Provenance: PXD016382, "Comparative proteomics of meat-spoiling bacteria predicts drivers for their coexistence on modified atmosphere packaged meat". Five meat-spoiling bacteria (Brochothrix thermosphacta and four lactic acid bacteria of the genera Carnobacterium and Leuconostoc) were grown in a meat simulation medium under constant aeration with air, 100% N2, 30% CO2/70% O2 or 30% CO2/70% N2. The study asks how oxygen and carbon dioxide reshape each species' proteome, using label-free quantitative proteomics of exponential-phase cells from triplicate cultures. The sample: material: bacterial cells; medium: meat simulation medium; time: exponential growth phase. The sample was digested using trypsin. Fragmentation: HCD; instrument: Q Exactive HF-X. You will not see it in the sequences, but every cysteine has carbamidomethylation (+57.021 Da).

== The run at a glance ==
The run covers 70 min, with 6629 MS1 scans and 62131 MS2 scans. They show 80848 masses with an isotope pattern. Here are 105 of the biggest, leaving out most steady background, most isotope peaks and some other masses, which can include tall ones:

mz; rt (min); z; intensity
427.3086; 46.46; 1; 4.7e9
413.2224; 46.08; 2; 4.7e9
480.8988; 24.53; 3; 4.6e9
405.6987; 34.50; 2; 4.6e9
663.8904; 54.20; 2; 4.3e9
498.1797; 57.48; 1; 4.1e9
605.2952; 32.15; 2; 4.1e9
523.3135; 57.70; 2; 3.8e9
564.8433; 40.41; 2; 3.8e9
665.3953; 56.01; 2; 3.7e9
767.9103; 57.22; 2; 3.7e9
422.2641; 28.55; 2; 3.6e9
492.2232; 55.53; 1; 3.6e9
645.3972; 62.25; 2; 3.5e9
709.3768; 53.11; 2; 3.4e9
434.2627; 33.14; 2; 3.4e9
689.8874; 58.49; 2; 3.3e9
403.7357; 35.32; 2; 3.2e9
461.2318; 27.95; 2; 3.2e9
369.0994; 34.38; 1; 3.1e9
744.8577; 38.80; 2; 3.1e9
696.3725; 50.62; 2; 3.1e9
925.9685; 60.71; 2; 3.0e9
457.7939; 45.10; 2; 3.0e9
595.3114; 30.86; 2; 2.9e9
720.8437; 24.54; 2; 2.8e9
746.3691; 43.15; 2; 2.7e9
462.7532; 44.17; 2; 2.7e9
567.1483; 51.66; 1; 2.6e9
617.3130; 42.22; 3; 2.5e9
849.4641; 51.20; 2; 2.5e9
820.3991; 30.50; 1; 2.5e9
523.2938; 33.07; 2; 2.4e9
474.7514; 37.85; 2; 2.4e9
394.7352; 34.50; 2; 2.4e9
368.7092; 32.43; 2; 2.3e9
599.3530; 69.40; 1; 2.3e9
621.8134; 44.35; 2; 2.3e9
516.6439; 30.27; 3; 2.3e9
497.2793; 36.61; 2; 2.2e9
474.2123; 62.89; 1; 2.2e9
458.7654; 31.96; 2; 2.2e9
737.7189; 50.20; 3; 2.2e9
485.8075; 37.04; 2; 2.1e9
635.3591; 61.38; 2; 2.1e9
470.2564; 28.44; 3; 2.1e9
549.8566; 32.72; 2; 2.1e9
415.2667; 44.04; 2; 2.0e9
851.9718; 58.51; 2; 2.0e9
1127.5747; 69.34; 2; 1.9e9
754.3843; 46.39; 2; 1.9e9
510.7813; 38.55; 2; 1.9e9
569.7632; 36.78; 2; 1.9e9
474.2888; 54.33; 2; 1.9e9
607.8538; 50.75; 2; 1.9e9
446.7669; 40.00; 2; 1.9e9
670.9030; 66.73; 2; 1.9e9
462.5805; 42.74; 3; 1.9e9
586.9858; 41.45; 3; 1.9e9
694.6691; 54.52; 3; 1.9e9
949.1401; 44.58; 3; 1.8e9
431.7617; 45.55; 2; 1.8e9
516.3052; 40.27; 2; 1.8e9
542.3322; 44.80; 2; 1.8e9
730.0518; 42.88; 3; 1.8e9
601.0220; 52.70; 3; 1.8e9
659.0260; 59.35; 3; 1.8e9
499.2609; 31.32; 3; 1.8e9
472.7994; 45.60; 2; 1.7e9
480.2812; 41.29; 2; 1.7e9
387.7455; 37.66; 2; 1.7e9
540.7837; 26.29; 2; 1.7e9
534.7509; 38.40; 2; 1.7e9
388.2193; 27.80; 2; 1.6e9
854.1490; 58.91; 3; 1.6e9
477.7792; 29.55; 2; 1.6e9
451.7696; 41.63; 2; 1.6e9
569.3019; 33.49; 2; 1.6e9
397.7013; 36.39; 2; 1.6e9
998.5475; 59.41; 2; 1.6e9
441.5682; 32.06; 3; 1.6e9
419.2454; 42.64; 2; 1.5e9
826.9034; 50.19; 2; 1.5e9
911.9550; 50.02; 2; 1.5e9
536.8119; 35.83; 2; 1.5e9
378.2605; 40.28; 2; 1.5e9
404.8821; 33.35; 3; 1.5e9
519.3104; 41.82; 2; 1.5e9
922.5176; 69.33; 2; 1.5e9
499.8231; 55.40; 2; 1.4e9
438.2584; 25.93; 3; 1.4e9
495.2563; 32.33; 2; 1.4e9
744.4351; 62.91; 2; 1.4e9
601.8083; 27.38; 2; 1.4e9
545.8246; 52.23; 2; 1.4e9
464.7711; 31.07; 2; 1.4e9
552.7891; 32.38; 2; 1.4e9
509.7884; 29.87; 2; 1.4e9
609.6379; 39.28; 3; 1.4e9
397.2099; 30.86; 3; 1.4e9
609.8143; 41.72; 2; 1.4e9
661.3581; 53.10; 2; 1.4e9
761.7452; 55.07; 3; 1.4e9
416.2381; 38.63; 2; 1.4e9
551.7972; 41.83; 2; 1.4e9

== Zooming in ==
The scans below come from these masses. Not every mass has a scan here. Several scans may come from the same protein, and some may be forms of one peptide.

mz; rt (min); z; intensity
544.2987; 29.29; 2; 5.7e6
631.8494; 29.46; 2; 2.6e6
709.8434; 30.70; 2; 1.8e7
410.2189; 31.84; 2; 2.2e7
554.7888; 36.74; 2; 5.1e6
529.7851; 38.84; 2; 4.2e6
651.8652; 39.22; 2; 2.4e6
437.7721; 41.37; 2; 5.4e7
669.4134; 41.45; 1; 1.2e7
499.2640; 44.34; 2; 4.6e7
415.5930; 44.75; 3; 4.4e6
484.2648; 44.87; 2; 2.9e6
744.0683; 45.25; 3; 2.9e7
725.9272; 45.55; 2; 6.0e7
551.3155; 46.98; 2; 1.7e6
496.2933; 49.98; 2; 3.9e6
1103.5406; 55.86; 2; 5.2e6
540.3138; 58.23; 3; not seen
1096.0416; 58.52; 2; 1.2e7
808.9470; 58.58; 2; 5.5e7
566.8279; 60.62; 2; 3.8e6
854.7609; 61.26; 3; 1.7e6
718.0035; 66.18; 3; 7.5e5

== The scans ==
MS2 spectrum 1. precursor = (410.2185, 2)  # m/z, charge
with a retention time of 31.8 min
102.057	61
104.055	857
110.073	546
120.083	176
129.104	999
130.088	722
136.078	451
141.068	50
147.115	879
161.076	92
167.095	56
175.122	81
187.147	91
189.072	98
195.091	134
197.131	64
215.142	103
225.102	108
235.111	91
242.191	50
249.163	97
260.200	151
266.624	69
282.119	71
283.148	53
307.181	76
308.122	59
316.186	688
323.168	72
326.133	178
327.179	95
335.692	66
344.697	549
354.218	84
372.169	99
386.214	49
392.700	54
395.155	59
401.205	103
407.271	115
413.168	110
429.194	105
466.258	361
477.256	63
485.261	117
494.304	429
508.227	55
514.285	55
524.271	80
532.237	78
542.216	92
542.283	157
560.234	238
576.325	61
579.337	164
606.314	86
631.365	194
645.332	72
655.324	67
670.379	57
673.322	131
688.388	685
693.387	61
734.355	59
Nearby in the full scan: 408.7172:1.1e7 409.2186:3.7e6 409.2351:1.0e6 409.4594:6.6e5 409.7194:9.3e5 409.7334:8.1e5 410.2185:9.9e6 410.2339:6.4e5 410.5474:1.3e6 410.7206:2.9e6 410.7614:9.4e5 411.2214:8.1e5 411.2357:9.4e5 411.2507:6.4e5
Assignment: MGHSFLK (99%)
Protein: YtxH domain-containing protein (RAK27_15610, A0AAW9K8E8)
What each peak is: y1 at 147.12 | y2 at 260.20 | y3 at 407.27 | y4 at 494.30 | y5 at 631.37 | y5++ at 316.19 | y6 at 688.39 | y6++ at 344.70 | b2 at 189.07 | b3 at 326.13 | b4 at 413.17 | b5 at 560.23 | b6 at 673.32 | y1-H2O at 129.10 | y1-NH3 at 130.09 | y2-H2O at 242.19 | y5-H2O++ at 307.18 | y6-H2O at 670.38 | y6-H2O++ at 335.69 | b3-H2O at 308.12 | b4-H2O at 395.16 | a2 at 161.08 | GH-CO internal at 167.10 | GH internal at 195.09 | HS internal at 225.10 | SF internal at 235.11 | HSF internal at 372.17 | GHSF internal at 429.19 | HSFL internal at 485.26 | immonium M at 104.06 | immonium H at 110.07 | immonium F at 120.08

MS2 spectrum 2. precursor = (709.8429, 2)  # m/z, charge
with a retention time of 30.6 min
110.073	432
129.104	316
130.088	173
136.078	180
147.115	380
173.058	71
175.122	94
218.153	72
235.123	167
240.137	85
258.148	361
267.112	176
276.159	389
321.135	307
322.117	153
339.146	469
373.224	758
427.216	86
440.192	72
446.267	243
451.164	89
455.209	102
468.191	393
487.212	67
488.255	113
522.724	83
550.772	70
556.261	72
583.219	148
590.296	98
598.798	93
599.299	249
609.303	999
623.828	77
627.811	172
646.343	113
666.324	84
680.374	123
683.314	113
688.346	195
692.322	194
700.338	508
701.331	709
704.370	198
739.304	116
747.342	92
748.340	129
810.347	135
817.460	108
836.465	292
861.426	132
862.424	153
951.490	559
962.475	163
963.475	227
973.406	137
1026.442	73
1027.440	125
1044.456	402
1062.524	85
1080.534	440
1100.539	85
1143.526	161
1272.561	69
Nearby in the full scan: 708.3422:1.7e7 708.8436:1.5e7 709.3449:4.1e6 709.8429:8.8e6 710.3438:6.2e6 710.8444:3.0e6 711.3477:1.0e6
Assignment: SNHEN[+0.9840]GVAYAVEK (99%)
Protein: Sugar-phosphatase (yidA, A0AAW9JXU7)
What each peak is: y1 at 147.12 | y2 at 276.16 | y4 at 446.27 | y6 at 680.37 | y8 at 836.47 | y9 at 951.49 | y10 at 1080.53 | y11++ at 609.30 | y12++ at 666.32 | b3 at 339.15 | b4 at 468.19 | b5 at 583.22 | b7 at 739.30 | b8 at 810.35 | b9 at 973.41 | b9++ at 487.21 | b10 at 1044.46 | b10++ at 522.72 | b11 at 1143.53 | b12 at 1272.56 | y1-H2O at 129.10 | y1-NH3 at 130.09 | y2-H2O at 258.15 | y10-H2O at 1062.52 | b3-H2O at 321.14 | b3-NH3 at 322.12 | b4-NH3 at 451.16 | b10-H2O at 1026.44 | a4 at 440.19 | precursor-NH3++ at 701.33 | N[+0.9840]G internal at 173.06 | HE internal at 267.11 | immonium H at 110.07 | immonium Y at 136.08

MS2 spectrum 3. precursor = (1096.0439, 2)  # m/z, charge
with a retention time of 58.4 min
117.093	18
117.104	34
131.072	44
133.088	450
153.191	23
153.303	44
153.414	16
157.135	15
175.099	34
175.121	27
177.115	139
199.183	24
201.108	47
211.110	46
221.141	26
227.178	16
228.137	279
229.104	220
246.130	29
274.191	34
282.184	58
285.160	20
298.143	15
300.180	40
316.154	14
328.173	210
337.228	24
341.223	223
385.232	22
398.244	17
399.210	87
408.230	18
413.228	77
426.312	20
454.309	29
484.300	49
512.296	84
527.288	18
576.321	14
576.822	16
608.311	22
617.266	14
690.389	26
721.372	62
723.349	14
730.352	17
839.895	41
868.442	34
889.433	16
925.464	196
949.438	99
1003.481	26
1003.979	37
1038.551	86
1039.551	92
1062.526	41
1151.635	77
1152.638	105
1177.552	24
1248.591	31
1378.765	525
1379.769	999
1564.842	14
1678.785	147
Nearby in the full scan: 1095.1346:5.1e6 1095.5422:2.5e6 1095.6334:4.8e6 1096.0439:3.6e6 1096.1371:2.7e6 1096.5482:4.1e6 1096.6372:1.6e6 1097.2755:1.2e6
Assignment: ALPMVPTTMADLPEDAEFNK with an M+1 precursor (90%)
Protein: Sugar-phosphatase (yidA, A0AAW9JXU7)
What each peak is: y3 at 408.23 | y5 at 608.31 | y6 at 723.35 | y8 at 949.44 | y9 at 1062.53 | y10 at 1177.55 | y11 at 1248.59 | y15 at 1678.79 | y15++ at 839.90 | y16++ at 889.43 | y18++ at 1003.48 | b3 at 282.18 | b4 at 413.23 | b5 at 512.30 | a2 at 157.14 | a4 at 385.23 | a5 at 484.30 | y18++ isotope at 1003.98

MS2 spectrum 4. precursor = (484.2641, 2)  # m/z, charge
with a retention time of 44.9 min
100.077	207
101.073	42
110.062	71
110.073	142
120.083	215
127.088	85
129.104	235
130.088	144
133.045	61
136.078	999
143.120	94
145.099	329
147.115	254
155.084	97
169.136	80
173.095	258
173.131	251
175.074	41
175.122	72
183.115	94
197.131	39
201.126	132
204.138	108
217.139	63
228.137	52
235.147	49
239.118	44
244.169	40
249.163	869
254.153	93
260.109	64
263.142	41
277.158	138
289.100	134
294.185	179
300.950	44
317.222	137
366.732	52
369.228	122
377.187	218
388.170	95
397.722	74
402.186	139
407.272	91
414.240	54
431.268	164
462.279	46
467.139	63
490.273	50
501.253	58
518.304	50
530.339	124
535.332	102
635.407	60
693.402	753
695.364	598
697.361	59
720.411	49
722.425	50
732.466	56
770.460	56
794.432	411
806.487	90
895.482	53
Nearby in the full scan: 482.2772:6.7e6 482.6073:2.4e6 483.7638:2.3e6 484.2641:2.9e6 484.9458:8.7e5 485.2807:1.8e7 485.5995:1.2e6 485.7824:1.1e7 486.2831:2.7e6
Assignment: ATVCQLFK with an M+1 precursor (99%)
Protein: LD-carboxypeptidase (RAK27_05095, A0AAW9JR87)
What each peak is: y1 at 147.12 | y2 at 294.19 | y3 at 407.27 | y4 at 535.33 | y5 at 695.36 | y6 at 794.43 | y6++ at 397.72 | y7 at 895.48 | b2 at 173.10 | y1-H2O at 129.10 | y1-NH3 at 130.09 | y2-NH3 at 277.16 | y4-NH3 at 518.30 | b2-H2O at 155.08 | b3-H2O at 254.15 | a2 at 145.10 | a3 at 244.17 | VCQ internal at 388.17 | CQL internal at 402.19 | VCQL internal at 501.25 | immonium Q at 101.07 | immonium F at 120.08 | immonium C(cam) at 133.05

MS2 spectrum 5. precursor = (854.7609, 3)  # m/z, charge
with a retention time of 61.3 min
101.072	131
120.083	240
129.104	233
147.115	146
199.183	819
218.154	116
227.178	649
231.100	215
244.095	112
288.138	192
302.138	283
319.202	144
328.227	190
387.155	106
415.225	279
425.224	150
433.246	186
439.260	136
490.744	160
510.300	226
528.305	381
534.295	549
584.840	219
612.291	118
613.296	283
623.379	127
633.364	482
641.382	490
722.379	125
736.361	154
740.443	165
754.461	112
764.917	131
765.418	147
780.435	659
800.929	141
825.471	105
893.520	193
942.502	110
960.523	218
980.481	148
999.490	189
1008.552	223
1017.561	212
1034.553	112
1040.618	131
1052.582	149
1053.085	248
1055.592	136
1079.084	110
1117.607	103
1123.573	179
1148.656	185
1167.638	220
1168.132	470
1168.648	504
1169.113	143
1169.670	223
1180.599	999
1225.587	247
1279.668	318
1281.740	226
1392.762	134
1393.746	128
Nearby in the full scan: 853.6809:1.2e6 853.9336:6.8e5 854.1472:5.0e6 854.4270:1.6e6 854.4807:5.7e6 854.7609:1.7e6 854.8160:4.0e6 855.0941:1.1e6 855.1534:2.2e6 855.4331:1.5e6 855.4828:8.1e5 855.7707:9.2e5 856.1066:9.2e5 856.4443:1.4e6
Assignment: LPLDCHLMIENPENYIEDFAK with an M+1 precursor (80%); or anything else (20%)
Protein: Ribulose-phosphate 3-epimerase (rpe, A0AAW9K3K8), if the peptide is right
What each peak is: y1 at 147.12 | y2 at 218.15 | y6 at 722.38 | y8 at 999.49 | y10 at 1225.59 | y10++ at 613.30 | b4 at 439.26 | b7++ at 425.22 | b8 at 980.48 | b8++ at 490.74 | y1-H2O at 129.10 | immonium F at 120.08

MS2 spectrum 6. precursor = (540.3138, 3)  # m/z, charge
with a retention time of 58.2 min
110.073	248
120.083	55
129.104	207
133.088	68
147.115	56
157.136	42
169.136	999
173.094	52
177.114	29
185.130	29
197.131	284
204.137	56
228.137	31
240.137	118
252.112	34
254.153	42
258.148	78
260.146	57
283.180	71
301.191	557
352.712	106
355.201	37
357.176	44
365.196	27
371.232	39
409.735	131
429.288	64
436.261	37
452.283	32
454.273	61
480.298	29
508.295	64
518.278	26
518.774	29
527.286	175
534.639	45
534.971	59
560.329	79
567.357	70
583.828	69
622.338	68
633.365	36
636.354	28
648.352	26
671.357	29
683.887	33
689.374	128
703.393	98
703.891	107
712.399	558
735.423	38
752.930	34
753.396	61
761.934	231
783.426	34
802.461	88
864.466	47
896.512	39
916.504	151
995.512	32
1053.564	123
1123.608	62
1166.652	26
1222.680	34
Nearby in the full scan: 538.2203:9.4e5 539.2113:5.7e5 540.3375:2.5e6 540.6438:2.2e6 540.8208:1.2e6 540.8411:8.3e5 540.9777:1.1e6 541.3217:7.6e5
Assignment: unknown

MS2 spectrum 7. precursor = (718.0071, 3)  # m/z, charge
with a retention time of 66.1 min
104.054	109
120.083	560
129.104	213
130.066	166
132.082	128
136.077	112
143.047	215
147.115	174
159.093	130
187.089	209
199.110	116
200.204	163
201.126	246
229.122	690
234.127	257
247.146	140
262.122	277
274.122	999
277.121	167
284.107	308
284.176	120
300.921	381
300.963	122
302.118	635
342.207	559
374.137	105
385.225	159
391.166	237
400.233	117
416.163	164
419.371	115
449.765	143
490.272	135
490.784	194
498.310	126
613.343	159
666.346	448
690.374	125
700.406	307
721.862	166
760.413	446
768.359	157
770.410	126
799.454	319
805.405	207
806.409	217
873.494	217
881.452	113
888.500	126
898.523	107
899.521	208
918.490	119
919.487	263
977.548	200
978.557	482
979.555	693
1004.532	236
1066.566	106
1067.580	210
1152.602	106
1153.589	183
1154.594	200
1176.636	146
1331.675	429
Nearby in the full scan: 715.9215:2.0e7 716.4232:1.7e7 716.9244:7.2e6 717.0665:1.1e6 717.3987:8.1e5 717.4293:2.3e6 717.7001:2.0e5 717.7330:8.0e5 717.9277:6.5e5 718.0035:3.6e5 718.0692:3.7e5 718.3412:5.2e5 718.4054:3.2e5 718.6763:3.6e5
Assignment: DWNFEEPTEMIFDLTHK (99%)
Protein: LD-carboxypeptidase (RAK27_05095, A0AAW9JR87)
What each peak is: y1 at 147.12 | y2 at 284.18 | y3 at 385.23 | y4 at 498.31 | y5 at 613.34 | y6 at 760.41 | y7 at 873.49 | y8 at 1004.53 | y11 at 1331.68 | y11++ at 666.35 | b2 at 302.12 | b3 at 416.16 | y1-H2O at 129.10 | y12-H2O++ at 721.86 | b2-H2O at 284.11 | a2 at 274.12 | NFE internal at 391.17 | immonium M at 104.05 | immonium F at 120.08 | immonium W at 159.09
Another precursor seems to contribute: VFAKPANAVVSFIDSIDDLK/3 at m/z 717.06, with b2 at 247.15 | y6 at 690.37 | b8 at 799.45 | y7 at 805.41 | b9 at 898.52 | y8 at 918.49

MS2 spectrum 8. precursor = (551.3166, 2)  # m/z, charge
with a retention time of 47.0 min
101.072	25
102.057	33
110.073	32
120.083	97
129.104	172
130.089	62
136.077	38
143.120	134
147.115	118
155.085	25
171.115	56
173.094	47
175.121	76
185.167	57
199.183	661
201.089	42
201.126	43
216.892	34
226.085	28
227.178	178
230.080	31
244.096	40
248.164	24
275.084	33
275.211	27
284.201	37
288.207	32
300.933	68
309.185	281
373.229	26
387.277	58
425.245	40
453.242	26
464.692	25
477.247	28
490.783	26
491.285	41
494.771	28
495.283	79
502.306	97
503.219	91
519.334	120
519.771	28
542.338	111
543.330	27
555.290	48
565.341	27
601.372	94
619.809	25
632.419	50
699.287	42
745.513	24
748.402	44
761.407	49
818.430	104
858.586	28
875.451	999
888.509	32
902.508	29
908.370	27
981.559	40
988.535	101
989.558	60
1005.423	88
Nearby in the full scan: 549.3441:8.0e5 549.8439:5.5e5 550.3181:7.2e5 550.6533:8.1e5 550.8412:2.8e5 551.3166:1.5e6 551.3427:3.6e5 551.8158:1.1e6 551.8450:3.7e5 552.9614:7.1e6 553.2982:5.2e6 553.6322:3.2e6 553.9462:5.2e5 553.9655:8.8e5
Assignment: LLGGCVDVIR (99%)
Protein: LD-carboxypeptidase (RAK27_05095, A0AAW9JR87)
What each peak is: y1 at 175.12 | y2 at 288.21 | y3 at 387.28 | y4 at 502.31 | y5 at 601.37 | y6 at 761.41 | y7 at 818.43 | y8 at 875.45 | y9 at 988.54 | y9++ at 494.77 | b2 at 227.18 | b3 at 284.20 | a2 at 199.18 | LG-CO internal at 143.12 | LG internal at 171.12 | GGC internal at 275.08

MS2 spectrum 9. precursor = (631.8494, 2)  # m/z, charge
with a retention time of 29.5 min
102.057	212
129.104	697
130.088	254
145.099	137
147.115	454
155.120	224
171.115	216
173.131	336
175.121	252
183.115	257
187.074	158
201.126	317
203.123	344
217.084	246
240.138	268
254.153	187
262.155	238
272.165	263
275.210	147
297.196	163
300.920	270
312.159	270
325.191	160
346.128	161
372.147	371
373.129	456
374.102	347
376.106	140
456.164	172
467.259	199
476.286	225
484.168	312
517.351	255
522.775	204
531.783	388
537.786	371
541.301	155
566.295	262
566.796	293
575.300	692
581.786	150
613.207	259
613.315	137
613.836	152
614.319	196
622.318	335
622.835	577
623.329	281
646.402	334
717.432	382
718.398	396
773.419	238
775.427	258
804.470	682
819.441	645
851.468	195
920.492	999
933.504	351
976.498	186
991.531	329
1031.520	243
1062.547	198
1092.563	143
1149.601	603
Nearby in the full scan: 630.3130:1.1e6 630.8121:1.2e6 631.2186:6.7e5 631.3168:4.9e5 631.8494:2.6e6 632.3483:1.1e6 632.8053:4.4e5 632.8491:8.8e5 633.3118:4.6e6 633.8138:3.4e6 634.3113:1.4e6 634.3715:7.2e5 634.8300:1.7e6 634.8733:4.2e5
Assignment: IGTATTNQTISR (99%)
Protein: Bifunctional metallophosphatase/5'-nucleotidase (RAK27_13095, A0AAW9JWC3)
What each peak is: y1 at 175.12 | y2 at 262.16 | y4 at 476.29 | y6 at 718.40 | y7 at 819.44 | y8 at 920.49 | y9 at 991.53 | y11 at 1149.60 | y11++ at 575.30 | b2 at 171.12 | b3 at 272.17 | y10-H2O++ at 537.79 | y11-H2O++ at 566.30 | y11-NH3++ at 566.80 | b3-H2O at 254.15 | b4-H2O at 325.19 | precursor-H2O++ at 622.84 | precursor-NH3++ at 623.33

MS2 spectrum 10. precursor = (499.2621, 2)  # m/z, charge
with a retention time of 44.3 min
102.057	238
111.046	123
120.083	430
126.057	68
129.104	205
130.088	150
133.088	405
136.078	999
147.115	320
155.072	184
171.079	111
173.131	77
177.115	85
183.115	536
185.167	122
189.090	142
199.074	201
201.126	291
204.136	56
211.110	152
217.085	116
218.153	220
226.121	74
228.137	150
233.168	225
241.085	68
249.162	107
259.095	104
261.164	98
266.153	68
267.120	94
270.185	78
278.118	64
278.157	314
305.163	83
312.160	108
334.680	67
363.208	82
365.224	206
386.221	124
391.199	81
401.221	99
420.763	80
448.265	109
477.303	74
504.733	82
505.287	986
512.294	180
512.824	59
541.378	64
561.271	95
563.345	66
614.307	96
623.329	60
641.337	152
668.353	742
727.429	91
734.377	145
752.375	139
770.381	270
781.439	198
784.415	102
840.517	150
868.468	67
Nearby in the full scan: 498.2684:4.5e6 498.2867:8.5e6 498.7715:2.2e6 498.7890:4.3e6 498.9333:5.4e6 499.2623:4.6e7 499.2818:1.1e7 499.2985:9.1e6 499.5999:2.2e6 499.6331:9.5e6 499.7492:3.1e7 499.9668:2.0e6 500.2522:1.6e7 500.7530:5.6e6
Assignment: ESLYGGIMK (99%)
Protein: Sugar-phosphatase (yidA, A0AAW9JXU7)
What each peak is: y1 at 147.12 | y2 at 278.16 | y4 at 448.27 | y5 at 505.29 | y6 at 668.35 | y6++ at 334.68 | y7 at 781.44 | y8 at 868.47 | b2 at 217.09 | y1-H2O at 129.10 | y1-NH3 at 130.09 | b2-H2O at 199.07 | b3-H2O at 312.16 | a1 at 102.06 | a2 at 189.09 | SL-CO internal at 173.13 | SL-H2O internal at 183.12 | SL internal at 201.13 | GGI internal at 228.14 | YGG internal at 278.12 | immonium Y at 136.08

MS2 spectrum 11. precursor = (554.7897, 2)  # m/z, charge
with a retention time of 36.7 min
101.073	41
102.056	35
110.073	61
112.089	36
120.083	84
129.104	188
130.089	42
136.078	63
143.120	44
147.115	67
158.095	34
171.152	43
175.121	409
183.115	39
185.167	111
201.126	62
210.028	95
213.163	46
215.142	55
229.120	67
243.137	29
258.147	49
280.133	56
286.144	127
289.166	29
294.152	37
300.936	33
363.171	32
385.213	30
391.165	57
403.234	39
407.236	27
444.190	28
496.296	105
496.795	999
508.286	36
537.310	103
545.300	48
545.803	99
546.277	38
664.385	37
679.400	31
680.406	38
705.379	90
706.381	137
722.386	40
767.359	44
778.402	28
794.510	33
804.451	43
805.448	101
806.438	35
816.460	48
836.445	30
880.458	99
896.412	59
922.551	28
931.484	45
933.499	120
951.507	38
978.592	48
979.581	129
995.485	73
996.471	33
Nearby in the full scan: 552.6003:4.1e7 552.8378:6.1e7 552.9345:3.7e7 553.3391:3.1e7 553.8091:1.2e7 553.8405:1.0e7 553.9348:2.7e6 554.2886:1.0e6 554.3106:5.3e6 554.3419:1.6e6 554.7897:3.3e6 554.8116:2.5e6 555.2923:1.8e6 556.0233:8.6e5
Assignment: IDGTDVTLM[+15.9949]K (99%)
Protein: ABC transporter ATP-binding protein (RAK27_15775, A0AAW9K2M1)
What each peak is: y1 at 147.12 | y2 at 294.15 | y3 at 407.24 | y4 at 508.29 | y6 at 722.39 | y8 at 880.46 | y9 at 995.49 | b2 at 229.12 | b3 at 286.14 | y1-H2O at 129.10 | y1-NH3 at 130.09 | y8-CH4SO at 816.46 | y9-CH4SO at 931.48 | a2 at 201.13 | a3 at 258.15 | precursor-NH3++ at 546.28

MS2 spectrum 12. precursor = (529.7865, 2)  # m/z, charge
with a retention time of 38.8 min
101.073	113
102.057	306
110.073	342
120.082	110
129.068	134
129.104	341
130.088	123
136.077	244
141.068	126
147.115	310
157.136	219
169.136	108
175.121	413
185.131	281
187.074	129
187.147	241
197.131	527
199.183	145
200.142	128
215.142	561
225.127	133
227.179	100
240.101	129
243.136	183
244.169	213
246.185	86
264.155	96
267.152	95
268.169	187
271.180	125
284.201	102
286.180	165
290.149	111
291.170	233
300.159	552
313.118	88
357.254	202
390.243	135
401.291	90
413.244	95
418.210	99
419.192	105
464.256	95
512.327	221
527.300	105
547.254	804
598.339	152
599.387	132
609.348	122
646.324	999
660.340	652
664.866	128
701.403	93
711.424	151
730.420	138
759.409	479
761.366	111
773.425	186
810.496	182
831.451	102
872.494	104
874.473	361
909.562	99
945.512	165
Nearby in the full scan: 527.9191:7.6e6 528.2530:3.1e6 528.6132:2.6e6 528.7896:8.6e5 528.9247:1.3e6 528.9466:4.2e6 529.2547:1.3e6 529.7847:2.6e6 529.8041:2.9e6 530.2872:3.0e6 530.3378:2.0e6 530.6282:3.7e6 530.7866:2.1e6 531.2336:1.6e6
Assignment: ADLLVQEDR (99%)
Protein: Bifunctional metallophosphatase/5'-nucleotidase (RAK27_13095, A0AAW9JWC3)
What each peak is: y1 at 175.12 | y2 at 290.15 | y3 at 419.19 | y4 at 547.25 | y5 at 646.32 | y6 at 759.41 | y7 at 872.49 | b2 at 187.07 | b3 at 300.16 | b4 at 413.24 | immonium Q at 101.07 | immonium E at 102.06
Another precursor seems to contribute: IATIIEENR/2 at m/z 529.80, with b2 at 185.13 | b3 at 286.18 | y3 at 418.21 | y5 at 660.34 | y6 at 773.43 | y7 at 874.47 | y8 at 945.51

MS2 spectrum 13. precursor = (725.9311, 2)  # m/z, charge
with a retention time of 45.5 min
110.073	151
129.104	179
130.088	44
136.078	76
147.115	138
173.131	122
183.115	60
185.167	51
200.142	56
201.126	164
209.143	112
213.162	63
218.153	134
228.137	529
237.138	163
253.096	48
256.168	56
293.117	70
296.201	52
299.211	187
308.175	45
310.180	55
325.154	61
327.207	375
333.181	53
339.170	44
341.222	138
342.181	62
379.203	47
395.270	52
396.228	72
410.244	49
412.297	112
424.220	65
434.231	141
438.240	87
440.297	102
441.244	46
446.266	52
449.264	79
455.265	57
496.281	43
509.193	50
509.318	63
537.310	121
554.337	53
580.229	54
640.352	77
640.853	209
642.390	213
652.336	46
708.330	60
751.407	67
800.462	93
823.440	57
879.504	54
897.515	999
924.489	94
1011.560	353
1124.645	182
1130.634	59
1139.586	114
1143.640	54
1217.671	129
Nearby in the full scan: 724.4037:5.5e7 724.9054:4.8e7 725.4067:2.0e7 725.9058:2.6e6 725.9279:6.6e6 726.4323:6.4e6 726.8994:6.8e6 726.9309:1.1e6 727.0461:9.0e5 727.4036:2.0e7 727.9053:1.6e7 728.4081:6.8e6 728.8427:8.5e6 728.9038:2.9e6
Assignment: AGVVLNPGTPVEAVK (85%); or anything else (15%)
Protein: Ribulose-phosphate 3-epimerase (rpe, A0AAW9K3K8)
What each peak is: y1 at 147.12 | y4 at 446.27 | y6 at 642.39 | y8 at 800.46 | y9 at 897.52 | y9++ at 449.26 | y10 at 1011.56 | y11 at 1124.65 | b3 at 228.14 | b4 at 327.21 | b5 at 440.30 | b6 at 554.34 | y1-H2O at 129.10 | y1-NH3 at 130.09 | y3-H2O at 299.21 | y9-H2O at 879.50 | b6-NH3 at 537.31 | a3 at 200.14 | a5 at 412.30 | VL-CO internal at 185.17 | VL internal at 213.16 | GVV internal at 256.17 | PVEAV internal at 496.28

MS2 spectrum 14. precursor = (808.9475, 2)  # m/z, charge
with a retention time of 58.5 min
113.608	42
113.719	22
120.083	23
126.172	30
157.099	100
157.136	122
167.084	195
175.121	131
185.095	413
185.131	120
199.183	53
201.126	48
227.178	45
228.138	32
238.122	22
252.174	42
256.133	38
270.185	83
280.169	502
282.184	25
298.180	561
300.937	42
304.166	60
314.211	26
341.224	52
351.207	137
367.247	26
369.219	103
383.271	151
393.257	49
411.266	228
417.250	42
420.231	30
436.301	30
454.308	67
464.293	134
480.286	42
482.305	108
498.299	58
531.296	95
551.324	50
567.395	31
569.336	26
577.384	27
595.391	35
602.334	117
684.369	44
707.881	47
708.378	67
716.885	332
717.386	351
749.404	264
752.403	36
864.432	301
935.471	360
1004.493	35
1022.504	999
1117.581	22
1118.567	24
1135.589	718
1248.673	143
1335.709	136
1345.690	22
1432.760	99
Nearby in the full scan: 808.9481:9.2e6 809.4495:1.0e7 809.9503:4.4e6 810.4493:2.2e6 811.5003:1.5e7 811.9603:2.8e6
Assignment: IAPSILSADFANLER (99%)
Protein: Ribulose-phosphate 3-epimerase (rpe, A0AAW9K3K8)
What each peak is: y1 at 175.12 | y2 at 304.17 | y3 at 417.25 | y4 at 531.30 | y5 at 602.33 | y6 at 749.40 | y7 at 864.43 | y8 at 935.47 | y9 at 1022.50 | y10 at 1135.59 | y11 at 1248.67 | y12 at 1335.71 | y13 at 1432.76 | y13++ at 716.89 | y14++ at 752.40 | b2 at 185.13 | b3 at 282.18 | b4 at 369.22 | b5 at 482.31 | b6 at 595.39 | y9-H2O at 1004.49 | y10-H2O at 1117.58 | y10-NH3 at 1118.57 | y13-H2O++ at 707.88 | y13-NH3++ at 708.38 | b4-H2O at 351.21 | b5-H2O at 464.29 | b6-H2O at 577.38 | a2 at 157.14 | a4 at 341.22 | a5 at 454.31 | a6 at 567.40 | PS-CO internal at 157.10 | PS-H2O internal at 167.08 | PS internal at 185.10 | IL-CO internal at 199.18 | SI internal at 201.13 | IL internal at 227.18 | NL internal at 228.14 | APS-H2O internal at 238.12 | APS internal at 256.13 | PSI-H2O internal at 280.17 | PSI internal at 298.18 | SIL internal at 314.21 | PSIL internal at 411.27 | PSILS internal at 498.30 | PSILSA internal at 569.34 | immonium F at 120.08 | y13++ isotope at 717.39

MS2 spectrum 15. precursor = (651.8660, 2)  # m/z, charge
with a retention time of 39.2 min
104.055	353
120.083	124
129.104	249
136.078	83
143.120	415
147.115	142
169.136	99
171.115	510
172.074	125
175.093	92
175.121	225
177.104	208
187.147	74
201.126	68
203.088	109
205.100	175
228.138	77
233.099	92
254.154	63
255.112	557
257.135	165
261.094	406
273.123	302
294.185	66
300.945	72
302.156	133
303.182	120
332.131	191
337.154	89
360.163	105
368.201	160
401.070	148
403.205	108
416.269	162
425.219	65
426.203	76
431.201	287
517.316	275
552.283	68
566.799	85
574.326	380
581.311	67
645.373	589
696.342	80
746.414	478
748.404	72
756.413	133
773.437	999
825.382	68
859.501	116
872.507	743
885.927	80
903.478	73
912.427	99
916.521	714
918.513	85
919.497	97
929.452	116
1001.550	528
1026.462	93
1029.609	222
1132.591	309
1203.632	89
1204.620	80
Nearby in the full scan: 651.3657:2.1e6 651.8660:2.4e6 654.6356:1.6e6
Assignment: NGTIGITAPSSGVK with an M+1 precursor (99%)
Protein: LD-carboxypeptidase (RAK27_05095, A0AAW9JR87)
What each peak is: y1 at 147.12 | y6 at 574.33 | y8 at 746.41 | y9 at 859.50 | y10 at 916.52 | y11 at 1029.61 | b2 at 172.07 | b3 at 273.12 | y1-H2O at 129.10 | b3-H2O at 255.11 | b4-H2O at 368.20 | b5-H2O at 425.22 | b5-NH3 at 426.20

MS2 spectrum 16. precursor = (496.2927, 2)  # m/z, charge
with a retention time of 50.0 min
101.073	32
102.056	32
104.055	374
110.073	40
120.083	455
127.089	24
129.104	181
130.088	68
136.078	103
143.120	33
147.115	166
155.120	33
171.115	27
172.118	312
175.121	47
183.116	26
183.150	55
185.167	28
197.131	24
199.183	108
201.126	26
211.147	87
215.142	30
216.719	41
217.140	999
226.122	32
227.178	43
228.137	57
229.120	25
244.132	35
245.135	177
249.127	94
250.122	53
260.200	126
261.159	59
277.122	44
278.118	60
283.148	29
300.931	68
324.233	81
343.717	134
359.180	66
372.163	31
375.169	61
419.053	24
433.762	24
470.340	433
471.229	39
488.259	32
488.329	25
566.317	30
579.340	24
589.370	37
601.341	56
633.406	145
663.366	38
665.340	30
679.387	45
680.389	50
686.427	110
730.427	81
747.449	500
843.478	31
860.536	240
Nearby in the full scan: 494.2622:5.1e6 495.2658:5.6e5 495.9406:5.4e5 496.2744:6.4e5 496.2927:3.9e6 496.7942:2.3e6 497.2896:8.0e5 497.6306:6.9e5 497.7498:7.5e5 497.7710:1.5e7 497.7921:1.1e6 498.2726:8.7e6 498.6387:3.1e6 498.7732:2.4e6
Assignment: MLNYPILK (99%)
Protein: LD-carboxypeptidase (RAK27_05095, A0AAW9JR87)
What each peak is: y1 at 147.12 | y2 at 260.20 | y4 at 470.34 | y5 at 633.41 | y6 at 747.45 | y7 at 860.54 | b2 at 245.14 | b3 at 359.18 | y1-H2O at 129.10 | y1-NH3 at 130.09 | y6-NH3 at 730.43 | a2 at 217.14 | PI-CO internal at 183.15 | IL-CO internal at 199.18 | PI internal at 211.15 | IL internal at 227.18 | LN internal at 228.14 | NY-CO internal at 250.12 | NY internal at 278.12 | PIL internal at 324.23 | NYP internal at 375.17 | LNYP internal at 488.26 | immonium M at 104.06 | immonium Y at 136.08

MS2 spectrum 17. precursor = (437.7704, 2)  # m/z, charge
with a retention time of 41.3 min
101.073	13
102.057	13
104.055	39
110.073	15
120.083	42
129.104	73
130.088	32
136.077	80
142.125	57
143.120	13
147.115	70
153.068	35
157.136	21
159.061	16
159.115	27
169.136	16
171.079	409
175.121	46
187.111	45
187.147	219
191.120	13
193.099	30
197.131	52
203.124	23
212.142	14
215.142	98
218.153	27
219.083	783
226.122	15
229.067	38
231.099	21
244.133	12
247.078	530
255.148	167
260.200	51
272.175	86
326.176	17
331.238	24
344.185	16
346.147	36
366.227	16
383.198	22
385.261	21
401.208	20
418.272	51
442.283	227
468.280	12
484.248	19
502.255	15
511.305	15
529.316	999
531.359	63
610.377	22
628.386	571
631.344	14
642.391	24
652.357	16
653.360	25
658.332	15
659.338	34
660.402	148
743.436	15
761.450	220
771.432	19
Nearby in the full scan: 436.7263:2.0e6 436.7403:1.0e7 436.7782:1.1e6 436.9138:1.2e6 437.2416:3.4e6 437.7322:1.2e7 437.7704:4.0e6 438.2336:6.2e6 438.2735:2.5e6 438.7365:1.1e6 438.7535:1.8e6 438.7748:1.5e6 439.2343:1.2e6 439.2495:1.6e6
Assignment: ITELSALK (99%)
Protein: Ribulose-phosphate 3-epimerase (rpe, A0AAW9K3K8)
What each peak is: y1 at 147.12 | y2 at 260.20 | y3 at 331.24 | y4 at 418.27 | y5 at 531.36 | y6 at 660.40 | y7 at 761.45 | b2 at 215.14 | b3 at 344.19 | y1-H2O at 129.10 | y1-NH3 at 130.09 | y6-H2O at 642.39 | y7-H2O at 743.44 | b2-H2O at 197.13 | b3-H2O at 326.18 | a2 at 187.15 | immonium E at 102.06
Another precursor seems to contribute: DMVSGLPR/2 at m/z 437.73, with y1 at 175.12 | b2 at 247.08 | y2 at 272.18 | b3 at 346.15 | y3 at 385.26 | y4 at 442.28 | y5 at 529.32 | y6 at 628.39

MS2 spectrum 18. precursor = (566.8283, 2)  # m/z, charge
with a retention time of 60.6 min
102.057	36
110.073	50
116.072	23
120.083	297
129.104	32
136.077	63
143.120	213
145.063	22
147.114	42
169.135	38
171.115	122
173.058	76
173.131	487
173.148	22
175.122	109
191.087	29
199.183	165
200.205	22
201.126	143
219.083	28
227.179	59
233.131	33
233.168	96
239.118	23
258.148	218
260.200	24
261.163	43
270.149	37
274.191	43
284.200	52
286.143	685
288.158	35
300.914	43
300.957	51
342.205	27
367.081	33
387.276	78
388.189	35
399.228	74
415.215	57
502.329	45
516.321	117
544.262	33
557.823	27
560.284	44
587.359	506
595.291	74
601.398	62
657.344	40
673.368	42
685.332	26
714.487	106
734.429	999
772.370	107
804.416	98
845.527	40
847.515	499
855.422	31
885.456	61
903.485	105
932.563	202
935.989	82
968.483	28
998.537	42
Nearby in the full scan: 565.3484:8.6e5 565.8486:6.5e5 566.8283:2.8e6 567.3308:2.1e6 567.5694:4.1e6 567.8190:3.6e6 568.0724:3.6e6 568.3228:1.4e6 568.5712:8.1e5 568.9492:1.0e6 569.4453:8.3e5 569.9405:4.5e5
Assignment: DGLLFAEIVR (99%)
Protein: ABC transporter ATP-binding protein (RAK27_15775, A0AAW9K2M1)
What each peak is: y1 at 175.12 | y2 at 274.19 | y3 at 387.28 | y4 at 516.32 | y5 at 587.36 | y6 at 734.43 | y7 at 847.52 | b2 at 173.06 | b3 at 286.14 | b4 at 399.23 | a2 at 145.06 | a3 at 258.15 | precursor-H2O++ at 557.82 | GL-CO internal at 143.12 | GL internal at 171.12 | LL-CO internal at 199.18 | LL internal at 227.18 | LF-CO internal at 233.17 | LF internal at 261.16 | GLL internal at 284.20 | EIV internal at 342.21 | immonium E at 102.06 | immonium F at 120.08
Another precursor seems to contribute: SLSMLVEIIK/2 at m/z 566.84, with y1 at 147.11 | b2 at 201.13 | y2 at 260.20 | b3 at 288.16 | y4 at 502.33 | y5 at 601.40 | y6 at 714.49 | y7 at 845.53 | y8 at 932.56

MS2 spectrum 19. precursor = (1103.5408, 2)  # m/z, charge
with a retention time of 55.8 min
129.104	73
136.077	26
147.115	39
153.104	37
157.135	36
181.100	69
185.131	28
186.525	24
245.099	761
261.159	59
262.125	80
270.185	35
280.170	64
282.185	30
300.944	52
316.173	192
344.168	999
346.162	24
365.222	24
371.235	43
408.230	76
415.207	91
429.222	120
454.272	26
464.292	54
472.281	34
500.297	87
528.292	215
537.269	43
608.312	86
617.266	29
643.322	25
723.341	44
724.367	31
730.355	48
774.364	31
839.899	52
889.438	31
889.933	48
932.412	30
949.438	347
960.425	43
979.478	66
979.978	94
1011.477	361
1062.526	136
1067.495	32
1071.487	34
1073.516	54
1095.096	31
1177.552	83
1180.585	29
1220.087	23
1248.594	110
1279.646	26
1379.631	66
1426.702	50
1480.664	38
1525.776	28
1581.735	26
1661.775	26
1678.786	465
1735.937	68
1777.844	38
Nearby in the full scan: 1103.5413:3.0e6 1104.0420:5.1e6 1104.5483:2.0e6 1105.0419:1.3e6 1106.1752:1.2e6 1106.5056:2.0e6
Assignment: ALPM[+15.9949]VPTTMADLPEDAEFNK (99%)
Protein: Sugar-phosphatase (yidA, A0AAW9JXU7)
What each peak is: y1 at 147.12 | y2 at 261.16 | y3 at 408.23 | y4 at 537.27 | y5 at 608.31 | y6 at 723.34 | y8 at 949.44 | y9 at 1062.53 | y10 at 1177.55 | y11 at 1248.59 | y12 at 1379.63 | y14 at 1581.74 | y15 at 1678.79 | y15++ at 839.90 | y16 at 1777.84 | y16++ at 889.44 | y18++ at 1011.48 | b2 at 185.13 | b3 at 282.19 | b4 at 429.22 | b5 at 528.29 | y1-H2O at 129.10 | y8-NH3 at 932.41 | y18-CH4SO++ at 979.48 | b4-CH4SO at 365.22 | b5-CH4SO at 464.29 | a2 at 157.14 | a5 at 500.30 | PM[+15.9949] internal at 245.10 | PM[+15.9949]V internal at 344.17 | PTTMAD internal at 617.27 | PM[+15.9949]VPTT internal at 643.32 | y16++ isotope at 889.93 | y18-CH4SO++ isotope at 979.98

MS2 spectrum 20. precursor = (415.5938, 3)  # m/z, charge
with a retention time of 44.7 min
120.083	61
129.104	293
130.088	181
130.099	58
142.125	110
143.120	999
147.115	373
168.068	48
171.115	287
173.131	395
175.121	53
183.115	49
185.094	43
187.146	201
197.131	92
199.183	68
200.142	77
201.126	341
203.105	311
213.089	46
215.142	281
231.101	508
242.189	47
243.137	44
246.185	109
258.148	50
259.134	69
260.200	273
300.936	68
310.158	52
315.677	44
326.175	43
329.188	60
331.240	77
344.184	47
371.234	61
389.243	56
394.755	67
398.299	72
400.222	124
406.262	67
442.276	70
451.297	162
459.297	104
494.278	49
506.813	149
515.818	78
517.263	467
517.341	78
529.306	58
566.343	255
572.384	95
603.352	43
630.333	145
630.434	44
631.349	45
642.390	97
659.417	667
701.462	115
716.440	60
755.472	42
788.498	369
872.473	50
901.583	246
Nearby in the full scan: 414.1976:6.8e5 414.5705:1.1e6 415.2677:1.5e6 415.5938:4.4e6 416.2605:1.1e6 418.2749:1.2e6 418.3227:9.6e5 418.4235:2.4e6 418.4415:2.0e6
Relative to scan 17, the neutral mass is about 370.23 Da heavier. The peaks in common include that scan's b2, b3, y1 and y2. Shifted by that mass: scan 17's y3 to 701.46 (y6 here), y4 to 788.50 (y7 here), y5 to 901.58 (y8 here).
Assignment: ITELSALKEIK (99%)
Protein: Ribulose-phosphate 3-epimerase (rpe, A0AAW9K3K8)
What each peak is: y1 at 147.12 | y2 at 260.20 | y3 at 389.24 | y4 at 517.34 | y5 at 630.43 | y6 at 701.46 | y7 at 788.50 | y7++ at 394.76 | y8 at 901.58 | y8++ at 451.30 | y9++ at 515.82 | y10++ at 566.34 | b2 at 215.14 | b3 at 344.18 | y1-H2O at 129.10 | y1-NH3 at 130.09 | y2-H2O at 242.19 | y3-H2O at 371.23 | y9-H2O++ at 506.81 | b2-H2O at 197.13 | b3-H2O at 326.18 | a2 at 187.15

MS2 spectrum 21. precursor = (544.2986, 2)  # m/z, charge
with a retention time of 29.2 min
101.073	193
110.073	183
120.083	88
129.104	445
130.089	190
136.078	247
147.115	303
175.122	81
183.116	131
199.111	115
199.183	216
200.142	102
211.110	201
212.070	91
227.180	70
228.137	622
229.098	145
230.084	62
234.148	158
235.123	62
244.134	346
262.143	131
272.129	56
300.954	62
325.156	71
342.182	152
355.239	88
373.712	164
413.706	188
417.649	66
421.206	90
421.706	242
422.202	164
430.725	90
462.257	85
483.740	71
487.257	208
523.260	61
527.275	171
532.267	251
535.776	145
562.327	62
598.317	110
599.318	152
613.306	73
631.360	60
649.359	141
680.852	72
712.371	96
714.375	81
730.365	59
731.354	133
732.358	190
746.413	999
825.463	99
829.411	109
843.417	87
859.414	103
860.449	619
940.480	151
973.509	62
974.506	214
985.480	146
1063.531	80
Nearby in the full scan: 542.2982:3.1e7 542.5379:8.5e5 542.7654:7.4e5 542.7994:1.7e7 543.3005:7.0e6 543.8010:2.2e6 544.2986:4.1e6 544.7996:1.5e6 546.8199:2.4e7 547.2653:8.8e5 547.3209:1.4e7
Assignment: INNPSNTLSK (99%)
Protein: MDR family MFS transporter (RAK27_03390, A0AAW9K1N7)
What each peak is: y1 at 147.12 | y2 at 234.15 | y5 at 562.33 | y6 at 649.36 | y7 at 746.41 | y7++ at 373.71 | y9 at 974.51 | b2 at 228.14 | b3 at 342.18 | y1-H2O at 129.10 | y1-NH3 at 130.09 | b2-NH3 at 211.11 | b3-NH3 at 325.16 | a2 at 200.14 | NN internal at 229.10

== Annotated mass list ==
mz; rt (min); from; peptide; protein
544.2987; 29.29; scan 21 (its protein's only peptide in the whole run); INNPSNTLSK; MDR family MFS transporter (A0AAW9K1N7) (rests on one peptide)
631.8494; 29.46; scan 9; IGTATTNQTISR; Bifunctional metallophosphatase/5'-nucleotidase (A0AAW9JWC3)
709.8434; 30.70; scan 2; SNHEN[+0.9840]GVAYAVEK; yidA
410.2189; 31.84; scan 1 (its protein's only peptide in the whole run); MGHSFLK; YtxH domain-containing protein (A0AAW9K8E8) (rests on one peptide)
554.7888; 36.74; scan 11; IDGTDVTLM[+15.9949]K; ABC transporter ATP-binding protein (A0AAW9K2M1)
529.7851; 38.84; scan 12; ADLLVQEDR; Bifunctional metallophosphatase/5'-nucleotidase (A0AAW9JWC3)
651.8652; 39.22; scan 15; NGTIGITAPSSGVK with an M+1 precursor; LD-carboxypeptidase (A0AAW9JR87)
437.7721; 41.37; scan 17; ITELSALK; rpe
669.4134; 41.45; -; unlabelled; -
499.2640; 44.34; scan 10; ESLYGGIMK; yidA
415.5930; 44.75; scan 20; ITELSALKEIK; rpe
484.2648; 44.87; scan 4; ATVCQLFK with an M+1 precursor; LD-carboxypeptidase (A0AAW9JR87)
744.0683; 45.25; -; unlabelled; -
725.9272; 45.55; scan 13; AGVVLNPGTPVEAVK; rpe
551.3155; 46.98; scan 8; LLGGCVDVIR; LD-carboxypeptidase (A0AAW9JR87)
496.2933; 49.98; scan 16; MLNYPILK; LD-carboxypeptidase (A0AAW9JR87)
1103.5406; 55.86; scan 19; ALPM[+15.9949]VPTTMADLPEDAEFNK; yidA
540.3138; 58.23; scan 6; unlabelled; -
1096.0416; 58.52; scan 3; ALPMVPTTMADLPEDAEFNK with an M+1 precursor; yidA
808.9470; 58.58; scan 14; IAPSILSADFANLER; rpe
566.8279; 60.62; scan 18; DGLLFAEIVR; ABC transporter ATP-binding protein (A0AAW9K2M1)
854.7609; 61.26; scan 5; LPLDCHLMIENPENYIEDFAK with an M+1 precursor (uncertain); rpe, if the peptide is right
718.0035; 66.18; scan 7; DWNFEEPTEMIFDLTHK; LD-carboxypeptidase (A0AAW9JR87)

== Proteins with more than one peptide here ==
- Scans 2, 3, 10 and 19: 3 peptides of Sugar-phosphatase (yidA, A0AAW9JXU7). These scans cover residues 124-152 and 253-265 of its 279 residues.
- Scans 4, 7, 8, 15 and 16: 5 peptides of LD-carboxypeptidase (RAK27_05095, A0AAW9JR87). These scans cover residues 1-8, 10-23, 171-187, 204-213 and 330-337 of its 338 residues.
- Scans 9 and 12: 2 peptides of Bifunctional metallophosphatase/5'-nucleotidase (RAK27_13095, A0AAW9JWC3). These scans cover residues 446-457 and 501-509 of its 823 residues.
- Scans 11 and 18: 2 peptides of ABC transporter ATP-binding protein (RAK27_15775, A0AAW9K2M1). These scans cover residues 67-76 and 219-228 of its 255 residues.
- Scans 13, 14, 17 and 20: 4 peptides of Ribulose-phosphate 3-epimerase (rpe, A0AAW9K3K8). These scans cover residues 3-17, 109-123 and 154-164 of its 216 residues. Scan 5 may belong here too.